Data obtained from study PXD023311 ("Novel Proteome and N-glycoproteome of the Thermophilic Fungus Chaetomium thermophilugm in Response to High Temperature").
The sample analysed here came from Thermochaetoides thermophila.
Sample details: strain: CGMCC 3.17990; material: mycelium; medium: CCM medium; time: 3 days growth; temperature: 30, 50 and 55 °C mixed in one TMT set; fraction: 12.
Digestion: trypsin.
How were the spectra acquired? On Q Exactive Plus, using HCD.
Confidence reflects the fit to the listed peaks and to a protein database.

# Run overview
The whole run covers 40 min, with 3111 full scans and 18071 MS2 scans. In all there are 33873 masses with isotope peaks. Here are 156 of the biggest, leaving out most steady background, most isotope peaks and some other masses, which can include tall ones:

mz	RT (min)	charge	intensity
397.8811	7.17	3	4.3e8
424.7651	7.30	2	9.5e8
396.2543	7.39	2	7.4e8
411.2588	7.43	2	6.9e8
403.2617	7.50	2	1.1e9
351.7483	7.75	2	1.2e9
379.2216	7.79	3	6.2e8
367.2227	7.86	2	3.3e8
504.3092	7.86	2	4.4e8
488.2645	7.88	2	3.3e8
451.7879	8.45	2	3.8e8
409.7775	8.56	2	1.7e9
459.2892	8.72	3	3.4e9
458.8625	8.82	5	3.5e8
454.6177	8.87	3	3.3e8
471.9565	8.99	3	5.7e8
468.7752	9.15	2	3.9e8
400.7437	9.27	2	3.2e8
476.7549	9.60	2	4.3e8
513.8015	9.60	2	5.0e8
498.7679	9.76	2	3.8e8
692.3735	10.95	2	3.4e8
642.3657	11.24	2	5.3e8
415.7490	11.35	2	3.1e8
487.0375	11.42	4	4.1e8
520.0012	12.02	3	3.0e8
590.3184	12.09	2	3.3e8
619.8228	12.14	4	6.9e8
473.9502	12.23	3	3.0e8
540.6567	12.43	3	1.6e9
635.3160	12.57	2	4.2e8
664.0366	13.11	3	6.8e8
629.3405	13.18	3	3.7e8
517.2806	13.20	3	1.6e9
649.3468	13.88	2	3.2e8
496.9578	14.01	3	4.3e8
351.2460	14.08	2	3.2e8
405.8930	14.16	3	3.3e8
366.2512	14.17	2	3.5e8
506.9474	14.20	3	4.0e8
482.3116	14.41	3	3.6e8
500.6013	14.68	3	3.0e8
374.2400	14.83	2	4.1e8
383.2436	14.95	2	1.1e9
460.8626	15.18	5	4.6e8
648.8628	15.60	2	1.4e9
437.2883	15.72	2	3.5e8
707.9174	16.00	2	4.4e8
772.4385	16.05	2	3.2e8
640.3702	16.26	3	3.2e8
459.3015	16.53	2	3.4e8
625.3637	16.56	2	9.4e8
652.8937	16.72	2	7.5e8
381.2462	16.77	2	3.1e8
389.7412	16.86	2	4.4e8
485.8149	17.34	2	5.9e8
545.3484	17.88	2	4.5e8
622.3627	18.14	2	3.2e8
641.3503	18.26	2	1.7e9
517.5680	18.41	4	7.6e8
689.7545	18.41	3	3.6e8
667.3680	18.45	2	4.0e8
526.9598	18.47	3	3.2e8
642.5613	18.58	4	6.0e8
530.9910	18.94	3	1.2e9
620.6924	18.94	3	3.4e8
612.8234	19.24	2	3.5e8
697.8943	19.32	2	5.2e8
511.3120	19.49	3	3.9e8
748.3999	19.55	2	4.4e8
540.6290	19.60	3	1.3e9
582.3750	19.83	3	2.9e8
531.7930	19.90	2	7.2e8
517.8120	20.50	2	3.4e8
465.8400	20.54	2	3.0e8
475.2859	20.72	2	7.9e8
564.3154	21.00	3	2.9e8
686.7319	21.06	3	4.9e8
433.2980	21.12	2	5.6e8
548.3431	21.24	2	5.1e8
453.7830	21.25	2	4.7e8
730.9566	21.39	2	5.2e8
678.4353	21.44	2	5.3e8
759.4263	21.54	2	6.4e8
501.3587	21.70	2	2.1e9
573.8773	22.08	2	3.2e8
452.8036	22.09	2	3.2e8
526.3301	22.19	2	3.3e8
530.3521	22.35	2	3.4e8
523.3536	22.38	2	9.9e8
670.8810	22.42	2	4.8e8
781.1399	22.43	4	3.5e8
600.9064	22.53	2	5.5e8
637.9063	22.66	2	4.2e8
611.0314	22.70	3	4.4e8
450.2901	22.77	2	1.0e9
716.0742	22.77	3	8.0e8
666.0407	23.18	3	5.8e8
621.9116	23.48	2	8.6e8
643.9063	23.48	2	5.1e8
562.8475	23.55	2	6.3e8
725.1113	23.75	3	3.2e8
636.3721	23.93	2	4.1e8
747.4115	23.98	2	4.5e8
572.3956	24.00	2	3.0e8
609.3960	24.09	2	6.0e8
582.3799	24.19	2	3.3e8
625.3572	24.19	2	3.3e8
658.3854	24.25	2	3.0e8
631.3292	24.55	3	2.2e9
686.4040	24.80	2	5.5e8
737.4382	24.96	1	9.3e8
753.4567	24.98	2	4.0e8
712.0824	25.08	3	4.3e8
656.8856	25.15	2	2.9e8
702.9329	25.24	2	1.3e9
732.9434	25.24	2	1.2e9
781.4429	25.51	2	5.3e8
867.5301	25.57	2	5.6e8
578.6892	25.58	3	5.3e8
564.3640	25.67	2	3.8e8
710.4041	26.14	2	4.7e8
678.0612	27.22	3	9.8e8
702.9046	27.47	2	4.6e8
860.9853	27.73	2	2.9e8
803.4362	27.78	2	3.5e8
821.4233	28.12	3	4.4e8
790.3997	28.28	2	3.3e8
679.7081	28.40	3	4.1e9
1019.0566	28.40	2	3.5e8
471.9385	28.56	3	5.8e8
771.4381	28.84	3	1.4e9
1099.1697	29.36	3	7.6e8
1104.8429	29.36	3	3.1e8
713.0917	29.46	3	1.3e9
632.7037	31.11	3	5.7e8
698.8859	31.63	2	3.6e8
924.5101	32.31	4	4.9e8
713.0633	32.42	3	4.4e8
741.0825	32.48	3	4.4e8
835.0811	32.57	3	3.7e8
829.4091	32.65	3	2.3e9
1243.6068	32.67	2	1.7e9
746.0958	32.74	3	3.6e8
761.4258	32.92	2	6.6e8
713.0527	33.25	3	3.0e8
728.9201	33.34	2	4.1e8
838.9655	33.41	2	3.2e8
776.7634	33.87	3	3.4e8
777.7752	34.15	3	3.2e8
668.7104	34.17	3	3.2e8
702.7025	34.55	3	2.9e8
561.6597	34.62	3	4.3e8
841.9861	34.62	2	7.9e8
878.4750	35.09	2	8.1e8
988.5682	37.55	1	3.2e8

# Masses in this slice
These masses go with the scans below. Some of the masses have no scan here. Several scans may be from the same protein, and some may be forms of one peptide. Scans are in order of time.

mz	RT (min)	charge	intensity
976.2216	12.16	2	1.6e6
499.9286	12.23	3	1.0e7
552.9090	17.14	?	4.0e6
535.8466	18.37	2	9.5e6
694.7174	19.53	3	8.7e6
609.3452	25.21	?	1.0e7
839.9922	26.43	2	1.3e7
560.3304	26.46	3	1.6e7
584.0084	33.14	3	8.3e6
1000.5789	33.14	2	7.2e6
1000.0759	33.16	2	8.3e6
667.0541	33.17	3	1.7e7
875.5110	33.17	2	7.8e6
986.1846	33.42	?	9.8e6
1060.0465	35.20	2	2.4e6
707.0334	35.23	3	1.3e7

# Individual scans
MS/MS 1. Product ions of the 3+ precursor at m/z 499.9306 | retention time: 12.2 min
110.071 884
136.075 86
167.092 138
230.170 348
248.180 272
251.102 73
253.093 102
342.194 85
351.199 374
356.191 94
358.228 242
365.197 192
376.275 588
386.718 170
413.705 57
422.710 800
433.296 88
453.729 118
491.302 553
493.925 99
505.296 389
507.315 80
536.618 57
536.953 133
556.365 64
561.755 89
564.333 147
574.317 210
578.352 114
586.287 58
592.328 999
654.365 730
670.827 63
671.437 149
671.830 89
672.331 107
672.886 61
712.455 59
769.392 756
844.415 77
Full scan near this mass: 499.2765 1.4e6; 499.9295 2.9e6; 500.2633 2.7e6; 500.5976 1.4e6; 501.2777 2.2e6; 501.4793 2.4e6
Possible identities:
1. [TMT6plex]-QFSHDYDK[TMT6plex], firm
From: Putative TATA binding protein interacting protein (CTHT_0027780, G0S784, Chaetomium thermophilum)
Fragment matches:
- imm H, 110.071
- imm Y, 136.075
- tag ion, 230.170
- int HD, 253.093
- b4-H2O^2, 356.191
- b1, 358.228
- b4^2, 365.197
- y1, 376.275
- b5-H2O^2, 413.705
- b5^2, 422.710
- y5^2, 453.729
- y2, 491.302
- precursor-H2O^3, 493.925
- b2, 505.296
- b7^2, 561.755
- a3, 564.333
- b3-H2O, 574.317
- b3, 592.328
- y3, 654.365
- y4, 769.392
- b5, 844.415

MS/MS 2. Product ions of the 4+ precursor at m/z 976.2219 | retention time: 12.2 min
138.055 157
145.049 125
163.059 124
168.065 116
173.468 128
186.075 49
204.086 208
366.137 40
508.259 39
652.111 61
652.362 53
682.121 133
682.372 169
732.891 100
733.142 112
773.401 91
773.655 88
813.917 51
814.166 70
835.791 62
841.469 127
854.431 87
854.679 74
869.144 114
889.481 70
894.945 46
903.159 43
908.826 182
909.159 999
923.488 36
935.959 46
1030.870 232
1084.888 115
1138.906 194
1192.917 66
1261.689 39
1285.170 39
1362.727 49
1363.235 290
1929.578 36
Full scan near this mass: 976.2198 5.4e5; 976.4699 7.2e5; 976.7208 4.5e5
Possible identities: not identified

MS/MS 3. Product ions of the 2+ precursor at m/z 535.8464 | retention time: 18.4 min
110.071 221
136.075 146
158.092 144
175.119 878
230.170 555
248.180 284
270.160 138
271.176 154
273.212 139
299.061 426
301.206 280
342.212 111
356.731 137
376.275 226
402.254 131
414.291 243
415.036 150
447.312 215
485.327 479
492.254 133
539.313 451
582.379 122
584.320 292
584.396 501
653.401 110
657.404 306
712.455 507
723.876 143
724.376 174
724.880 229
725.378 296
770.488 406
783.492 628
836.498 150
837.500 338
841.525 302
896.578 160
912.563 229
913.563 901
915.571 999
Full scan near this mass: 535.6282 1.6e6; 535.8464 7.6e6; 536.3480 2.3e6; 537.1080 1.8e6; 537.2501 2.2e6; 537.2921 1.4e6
Possible identities:
1. [TMT6plex]-AIAVQALR, firm
From: Putative TATA binding protein interacting protein (CTHT_0027780, G0S784, Chaetomium thermophilum)
Fragment matches:
- y1-NH3, 158.092
- y1, 175.119
- tag ion, 230.170
- y2-NH3, 271.176
- a1, 273.212
- b1, 301.206
- y3-NH3, 342.212
- b2, 414.291
- b3, 485.327
- b4, 584.396
- y6, 657.404
- b5, 712.455
- y7, 770.488
- b6, 783.492
- b7, 896.578

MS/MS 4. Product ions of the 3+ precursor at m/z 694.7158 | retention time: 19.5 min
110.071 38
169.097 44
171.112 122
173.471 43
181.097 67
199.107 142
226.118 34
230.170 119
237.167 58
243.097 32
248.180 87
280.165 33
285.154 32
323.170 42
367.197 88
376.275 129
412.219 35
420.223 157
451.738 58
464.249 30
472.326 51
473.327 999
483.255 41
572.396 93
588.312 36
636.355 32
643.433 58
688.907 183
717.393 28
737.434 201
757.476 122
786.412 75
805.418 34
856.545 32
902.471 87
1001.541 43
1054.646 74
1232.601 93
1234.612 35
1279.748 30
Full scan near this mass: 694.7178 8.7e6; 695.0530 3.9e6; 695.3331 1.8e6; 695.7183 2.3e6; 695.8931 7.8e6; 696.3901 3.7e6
Possible identities:
1. [Acetyl]-AEPTPAPPPQPTVNAVPK[TMT6plex], firm
From: Mitochondrial import inner membrane translocase subunit TIM54 (CTHT_0034980, G0S6N2, Chaetomium thermophilum)
Fragment matches:
- int PA, 169.097
- int AV, 171.112
- int PT-H2O, 181.097
- int PT, 199.107
- int PQ, 226.118
- tag ion, 230.170
- y2^2, 237.167
- b2, 243.097
- int VNA, 285.154
- int PPQ, 323.170
- int PTPA, 367.197
- y1, 376.275
- int PTVN, 412.219
- int PPPQ, 420.223
- int PTPAP, 464.249
- y2, 473.327
- int PTVNA, 483.255
- y3, 572.396
- int PAPPPQ, 588.312
- y4, 643.433
- y11^2, 688.907
- y12^2, 737.434
- y5, 757.476
- y6, 856.545
- y8, 1054.646
- y10, 1279.748

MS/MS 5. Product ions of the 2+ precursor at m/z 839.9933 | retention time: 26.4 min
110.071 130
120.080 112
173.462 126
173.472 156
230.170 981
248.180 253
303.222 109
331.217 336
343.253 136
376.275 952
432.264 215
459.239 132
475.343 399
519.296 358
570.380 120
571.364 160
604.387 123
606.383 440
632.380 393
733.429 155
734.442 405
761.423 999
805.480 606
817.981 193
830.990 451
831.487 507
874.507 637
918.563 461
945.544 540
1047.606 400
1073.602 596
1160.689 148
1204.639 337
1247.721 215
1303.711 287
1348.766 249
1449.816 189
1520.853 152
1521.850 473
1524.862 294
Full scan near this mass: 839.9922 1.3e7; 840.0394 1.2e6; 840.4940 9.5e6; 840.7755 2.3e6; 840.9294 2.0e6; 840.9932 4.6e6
Possible identities:
1. [TMT6plex]-TTSLELAQMVK[TMT6plex], firm
From: Putative ubiquitin fusion degradation protein (CTHT_0006190, G0RYC4, Chaetomium thermophilum)
Fragment matches:
- tag ion, 230.170
- a1, 303.222
- b1, 331.217
- y1, 376.275
- b2, 432.264
- y2, 475.343
- b3, 519.296
- a4, 604.387
- y3, 606.383
- b4, 632.380
- a5, 733.429
- y4, 734.442
- b5, 761.423
- y5, 805.480
- precursor-H2O^2, 830.990
- precursor-NH3^2, 831.487
- b6, 874.507
- y6, 918.563
- b7, 945.544
- y7, 1047.606
- b8, 1073.602
- y8, 1160.689
- b9, 1204.639
- y9, 1247.721
- b10, 1303.711
- y10, 1348.766

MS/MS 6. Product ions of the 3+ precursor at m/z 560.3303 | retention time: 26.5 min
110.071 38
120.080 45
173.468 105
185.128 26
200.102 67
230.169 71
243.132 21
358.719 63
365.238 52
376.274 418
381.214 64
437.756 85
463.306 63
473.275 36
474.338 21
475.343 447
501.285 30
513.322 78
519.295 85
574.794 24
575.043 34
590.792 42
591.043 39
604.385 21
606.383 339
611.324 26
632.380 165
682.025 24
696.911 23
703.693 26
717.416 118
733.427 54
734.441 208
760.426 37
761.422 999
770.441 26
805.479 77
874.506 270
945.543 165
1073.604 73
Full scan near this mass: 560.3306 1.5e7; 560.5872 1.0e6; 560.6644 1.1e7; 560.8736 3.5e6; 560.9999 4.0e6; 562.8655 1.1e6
The same neutral mass as scan 5, in a different charge state and at about the same time. Shared peaks include scan 5's b6, b7, b8, y1, y2, y3, y4 and y5.
Possible identities:
1. [TMT6plex]-TTSLELAQMVK[TMT6plex], firm
From: Putative ubiquitin fusion degradation protein (CTHT_0006190, G0RYC4, Chaetomium thermophilum)
Fragment matches:
- int LA, 185.128
- int AQ, 200.102
- tag ion, 230.169
- int LE, 243.132
- y1, 376.274
- y2, 475.343
- b3-H2O, 501.285
- b3, 519.295
- a4, 604.385
- y3, 606.383
- b4, 632.380
- y4-NH3, 717.416
- a5, 733.427
- y4, 734.441
- b5, 761.422
- y5, 805.479
- b6, 874.506
- b7, 945.543
- b8, 1073.604

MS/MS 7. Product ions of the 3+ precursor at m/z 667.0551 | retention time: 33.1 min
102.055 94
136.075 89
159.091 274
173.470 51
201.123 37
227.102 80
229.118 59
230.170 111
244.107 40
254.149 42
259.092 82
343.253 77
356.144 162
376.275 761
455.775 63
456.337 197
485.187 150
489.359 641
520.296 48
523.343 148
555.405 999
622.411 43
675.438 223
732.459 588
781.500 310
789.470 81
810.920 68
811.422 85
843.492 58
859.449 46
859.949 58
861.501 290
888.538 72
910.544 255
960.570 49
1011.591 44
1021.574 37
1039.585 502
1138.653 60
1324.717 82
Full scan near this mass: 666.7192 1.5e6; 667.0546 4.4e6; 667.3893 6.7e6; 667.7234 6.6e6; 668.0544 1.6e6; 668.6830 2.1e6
Possible identities:
1. [TMT6plex]-IIVPEEEVEGWIK[TMT6plex], firm
From: Mitochondrial import inner membrane translocase subunit TIM54 (CTHT_0034980, G0S6N2, Chaetomium thermophilum)
Fragment matches:
- imm E, 102.055
- imm W, 159.091
- int EV-CO, 201.123
- int PE, 227.102
- int EV, 229.118
- tag ion, 230.170
- int GW, 244.107
- int EE, 259.092
- b1, 343.253
- int PEE, 356.144
- y1, 376.275
- b2, 456.337
- int PEEE, 485.187
- y2, 489.359
- b3, 555.405
- y3, 675.438
- y4, 732.459
- b5, 781.500
- y5-H2O, 843.492
- y5, 861.501
- b6, 910.544
- y6, 960.570
- a7, 1011.591
- b7-H2O, 1021.574
- b7, 1039.585
- b8, 1138.653
- b10, 1324.717

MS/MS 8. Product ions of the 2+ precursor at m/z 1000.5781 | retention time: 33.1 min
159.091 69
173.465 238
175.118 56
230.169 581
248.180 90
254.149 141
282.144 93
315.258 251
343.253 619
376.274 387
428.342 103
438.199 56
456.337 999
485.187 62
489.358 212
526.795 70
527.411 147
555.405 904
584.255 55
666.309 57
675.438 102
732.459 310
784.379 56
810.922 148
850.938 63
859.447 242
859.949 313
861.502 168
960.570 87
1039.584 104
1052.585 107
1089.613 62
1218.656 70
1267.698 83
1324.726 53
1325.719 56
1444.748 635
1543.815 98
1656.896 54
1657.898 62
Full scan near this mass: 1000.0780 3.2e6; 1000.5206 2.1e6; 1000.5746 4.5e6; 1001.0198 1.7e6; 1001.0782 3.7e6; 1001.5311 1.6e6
Possible identities:
1. [TMT6plex]-IIVPEEEVEGWIK[TMT6plex] isolated at M+1, firm
From: Mitochondrial import inner membrane translocase subunit TIM54 (CTHT_0034980, G0S6N2, Chaetomium thermophilum)
Fragment matches:
- imm W, 159.091
- tag ion, 230.169
- a1, 315.258
- b1, 343.253
- y1, 376.274
- a2, 428.342
- b2, 456.337
- int PEEE, 485.187
- y2, 489.358
- a3, 527.411
- b3, 555.405
- int PEEEV, 584.255
- y3, 675.438
- y4, 732.459
- y5, 861.502
- y6, 960.570
- b7, 1039.584
- y7, 1089.613
- y8, 1218.656
- b9, 1267.698
- b10, 1324.726
- b10+i, 1325.719
- y10, 1444.748
- y11, 1543.815
- y12, 1656.896
- y12+i, 1657.898

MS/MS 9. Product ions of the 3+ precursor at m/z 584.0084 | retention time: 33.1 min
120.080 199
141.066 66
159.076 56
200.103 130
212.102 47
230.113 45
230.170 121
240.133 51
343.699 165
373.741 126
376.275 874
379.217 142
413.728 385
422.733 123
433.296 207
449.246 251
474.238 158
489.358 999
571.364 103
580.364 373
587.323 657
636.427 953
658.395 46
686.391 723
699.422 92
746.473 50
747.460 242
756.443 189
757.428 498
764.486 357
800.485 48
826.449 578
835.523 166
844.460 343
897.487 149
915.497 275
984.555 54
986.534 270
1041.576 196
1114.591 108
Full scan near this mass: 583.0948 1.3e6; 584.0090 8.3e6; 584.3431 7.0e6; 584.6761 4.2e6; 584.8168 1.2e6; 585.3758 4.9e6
Possible identities:
1. [TMT6plex]-EDLVASAAQFLK[TMT6plex], firm
From: Peroxisomal membrane protein PEX14 (CTHT_0043690, G0S8W7, Chaetomium thermophilum)
Fragment matches:
- imm F, 120.080
- int AS-H2O, 141.066
- int AS, 159.076
- int AQ, 200.103
- int ASA-H2O, 212.102
- int ASA, 230.113
- tag ion, 230.170
- y1, 376.275
- b2, 474.238
- y2, 489.358
- b3, 587.323
- y3, 636.427
- a4, 658.395
- b4, 686.391
- y4-H2O, 746.473
- y4-NH3, 747.460
- b5, 757.428
- y4, 764.486
- b6-H2O, 826.449
- y5, 835.523
- b6, 844.460
- b7-H2O, 897.487
- b7, 915.497
- b8, 986.534
- b9, 1114.591

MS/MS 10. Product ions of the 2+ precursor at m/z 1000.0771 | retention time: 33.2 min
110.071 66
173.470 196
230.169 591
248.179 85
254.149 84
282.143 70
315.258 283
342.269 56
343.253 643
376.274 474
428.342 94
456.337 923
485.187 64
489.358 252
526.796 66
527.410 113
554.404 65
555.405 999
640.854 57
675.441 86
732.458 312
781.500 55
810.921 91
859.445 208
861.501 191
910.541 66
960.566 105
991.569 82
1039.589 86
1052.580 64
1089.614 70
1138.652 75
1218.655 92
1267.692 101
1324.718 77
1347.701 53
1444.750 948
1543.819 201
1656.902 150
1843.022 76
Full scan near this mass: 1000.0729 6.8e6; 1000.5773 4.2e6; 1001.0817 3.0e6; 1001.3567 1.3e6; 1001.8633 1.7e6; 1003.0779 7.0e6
The same neutral mass as scan 7, at another charge and at about the same time. Shared peaks include scan 7's b8, b10, y1, y2, y3, y4, y5 and y6.
Possible identities:
1. [TMT6plex]-IIVPEEEVEGWIK[TMT6plex], firm
From: Mitochondrial import inner membrane translocase subunit TIM54 (CTHT_0034980, G0S6N2, Chaetomium thermophilum)
Fragment matches:
- tag ion, 230.169
- a1, 315.258
- b1, 343.253
- y1, 376.274
- a2, 428.342
- b2, 456.337
- int PEEE, 485.187
- y2, 489.358
- a3, 527.410
- b3, 555.405
- y3, 675.441
- y4, 732.458
- b5, 781.500
- y5, 861.501
- b6, 910.541
- y6, 960.566
- precursor-NH3^2, 991.569
- b7, 1039.589
- y7, 1089.614
- b8, 1138.652
- y8, 1218.655
- b9, 1267.692
- b10, 1324.718
- y9, 1347.701
- y10, 1444.750
- y11, 1543.819
- y12, 1656.902

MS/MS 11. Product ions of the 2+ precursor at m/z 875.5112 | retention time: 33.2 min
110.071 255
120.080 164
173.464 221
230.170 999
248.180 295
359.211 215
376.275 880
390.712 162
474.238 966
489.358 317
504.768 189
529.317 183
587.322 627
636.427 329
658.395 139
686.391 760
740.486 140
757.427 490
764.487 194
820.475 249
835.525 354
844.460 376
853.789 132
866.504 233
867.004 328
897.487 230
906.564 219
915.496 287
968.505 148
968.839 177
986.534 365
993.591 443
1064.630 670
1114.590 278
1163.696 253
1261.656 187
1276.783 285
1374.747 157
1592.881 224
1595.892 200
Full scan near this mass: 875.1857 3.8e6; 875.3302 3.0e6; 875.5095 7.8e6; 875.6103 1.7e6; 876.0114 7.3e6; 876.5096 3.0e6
Same neutral mass as scan 9, at another charge and at about the same time. Shared peaks include that scan's b7, b8, b9, y1, y2, y3, y4 and y5.
Possible identities:
1. [TMT6plex]-EDLVASAAQFLK[TMT6plex], firm
From: Peroxisomal membrane protein PEX14 (CTHT_0043690, G0S8W7, Chaetomium thermophilum)
Fragment matches:
- imm F, 120.080
- tag ion, 230.170
- b1, 359.211
- y1, 376.275
- b2, 474.238
- y2, 489.358
- b3, 587.322
- y3, 636.427
- a4, 658.395
- b4, 686.391
- b5, 757.427
- y4, 764.487
- y5, 835.525
- b6, 844.460
- precursor-H2O^2, 866.504
- precursor-NH3^2, 867.004
- b7-H2O, 897.487
- y6, 906.564
- b7, 915.496
- b8, 986.534
- y7, 993.591
- y8, 1064.630
- b9, 1114.590
- y9, 1163.696
- b10, 1261.656
- y10, 1276.783
- b11, 1374.747

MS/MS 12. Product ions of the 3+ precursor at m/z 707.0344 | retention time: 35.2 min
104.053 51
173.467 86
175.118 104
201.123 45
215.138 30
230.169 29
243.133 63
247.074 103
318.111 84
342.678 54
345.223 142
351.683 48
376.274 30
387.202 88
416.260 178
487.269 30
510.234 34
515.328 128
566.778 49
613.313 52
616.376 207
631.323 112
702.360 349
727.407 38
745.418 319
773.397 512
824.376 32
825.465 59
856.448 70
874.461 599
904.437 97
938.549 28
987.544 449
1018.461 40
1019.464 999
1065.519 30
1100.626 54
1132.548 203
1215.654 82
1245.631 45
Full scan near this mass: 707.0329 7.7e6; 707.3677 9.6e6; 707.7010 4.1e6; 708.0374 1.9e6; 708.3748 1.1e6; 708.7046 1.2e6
Possible identities:
1. [TMT6plex]-QEGSAAMDILEETVAGLR, firm
From: Chromatin modification-related protein EAF3 (CTHT_0015930, G0S244, Chaetomium thermophilum)
Fragment matches:
- imm M, 104.053
- y1, 175.118
- int TV, 201.123
- int LE-CO, 215.138
- tag ion, 230.169
- int LE, 243.133
- int MD, 247.074
- int AMD, 318.111
- y3, 345.223
- y4, 416.260
- b2, 487.269
- y5, 515.328
- b4-H2O, 613.313
- y6, 616.376
- b4, 631.323
- b5, 702.360
- y7-H2O, 727.407
- y7, 745.418
- b6, 773.397
- y8-H2O, 856.448
- y8, 874.461
- b7, 904.437
- y9, 987.544
- b8, 1019.464
- y10, 1100.626
- b9, 1132.548
- y11, 1215.654
- b10, 1245.631

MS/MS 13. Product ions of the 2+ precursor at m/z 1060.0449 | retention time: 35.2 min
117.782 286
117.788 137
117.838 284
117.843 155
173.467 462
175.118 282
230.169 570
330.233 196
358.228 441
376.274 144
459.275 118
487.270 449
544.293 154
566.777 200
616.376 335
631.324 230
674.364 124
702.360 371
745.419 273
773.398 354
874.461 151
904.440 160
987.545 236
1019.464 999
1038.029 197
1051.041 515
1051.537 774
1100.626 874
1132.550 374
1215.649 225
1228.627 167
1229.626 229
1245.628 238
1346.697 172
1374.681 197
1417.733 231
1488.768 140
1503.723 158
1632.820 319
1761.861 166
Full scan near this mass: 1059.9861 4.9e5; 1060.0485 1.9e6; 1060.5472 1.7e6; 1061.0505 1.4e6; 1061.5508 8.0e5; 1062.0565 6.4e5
The same neutral mass as scan 12, at another charge and at about the same time. Shared peaks include scan 12's b10, y1, y6, y7, y8, y9, y10 and y11.
Possible identities:
1. [TMT6plex]-QEGSAAMDILEETVAGLR, firm
From: Chromatin modification-related protein EAF3 (CTHT_0015930, G0S244, Chaetomium thermophilum)
Fragment matches:
- y1, 175.118
- tag ion, 230.169
- a1, 330.233
- b1, 358.228
- a2, 459.275
- b2, 487.270
- b3, 544.293
- y6, 616.376
- b4, 631.324
- a5, 674.364
- b5, 702.360
- y7, 745.419
- b6, 773.398
- y8, 874.461
- b7, 904.440
- y9, 987.545
- b8, 1019.464
- precursor-H2O^2, 1051.041
- precursor-NH3^2, 1051.537
- y10, 1100.626
- b9, 1132.550
- y11, 1215.649
- b10, 1245.628
- y12, 1346.697
- b11, 1374.681
- y13, 1417.733
- y14, 1488.768
- b12, 1503.723
- y16, 1632.820
- y17, 1761.861

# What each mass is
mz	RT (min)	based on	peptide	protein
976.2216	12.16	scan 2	not assigned	-
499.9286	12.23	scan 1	[TMT6plex]-QFSHDYDK[TMT6plex]	Putative TATA binding protein interacting protein (G0S784)
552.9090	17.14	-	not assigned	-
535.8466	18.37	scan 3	[TMT6plex]-AIAVQALR	Putative TATA binding protein interacting protein (G0S784)
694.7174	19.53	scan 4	[Acetyl]-AEPTPAPPPQPTVNAVPK[TMT6plex]	Mitochondrial import inner membrane translocase subunit TIM54 (G0S6N2)
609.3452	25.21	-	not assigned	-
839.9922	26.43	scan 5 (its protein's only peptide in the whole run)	[TMT6plex]-TTSLELAQMVK[TMT6plex]	Putative ubiquitin fusion degradation protein (G0RYC4) (rests on one peptide)
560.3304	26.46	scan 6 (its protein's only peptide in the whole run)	[TMT6plex]-TTSLELAQMVK[TMT6plex]	Putative ubiquitin fusion degradation protein (G0RYC4) (rests on one peptide)
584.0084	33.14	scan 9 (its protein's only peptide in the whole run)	[TMT6plex]-EDLVASAAQFLK[TMT6plex]	Peroxisomal membrane protein PEX14 (G0S8W7) (rests on one peptide)
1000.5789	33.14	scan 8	[TMT6plex]-IIVPEEEVEGWIK[TMT6plex] isolated at M+1	Mitochondrial import inner membrane translocase subunit TIM54 (G0S6N2)
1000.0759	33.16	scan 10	[TMT6plex]-IIVPEEEVEGWIK[TMT6plex]	Mitochondrial import inner membrane translocase subunit TIM54 (G0S6N2)
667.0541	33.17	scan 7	[TMT6plex]-IIVPEEEVEGWIK[TMT6plex]	Mitochondrial import inner membrane translocase subunit TIM54 (G0S6N2)
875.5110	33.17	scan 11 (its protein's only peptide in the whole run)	[TMT6plex]-EDLVASAAQFLK[TMT6plex]	Peroxisomal membrane protein PEX14 (G0S8W7) (rests on one peptide)
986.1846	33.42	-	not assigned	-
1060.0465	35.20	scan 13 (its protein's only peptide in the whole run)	[TMT6plex]-QEGSAAMDILEETVAGLR	Chromatin modification-related protein EAF3 (G0S244) (rests on one peptide)
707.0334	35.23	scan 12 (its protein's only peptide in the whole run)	[TMT6plex]-QEGSAAMDILEETVAGLR	Chromatin modification-related protein EAF3 (G0S244) (rests on one peptide)

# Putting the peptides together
- Scans 1 and 3: 2 peptides of Putative TATA binding protein interacting protein (CTHT_0027780, G0S784, Chaetomium thermophilum). These scans cover residues 976-983 and 1095-1102 of its 1353 residues.
- Scans 4, 7, 8 and 10: 2 peptides of Mitochondrial import inner membrane translocase subunit TIM54 (CTHT_0034980, G0S6N2, Chaetomium thermophilum). These scans cover residues 2-19 and 361-373 of its 402 residues.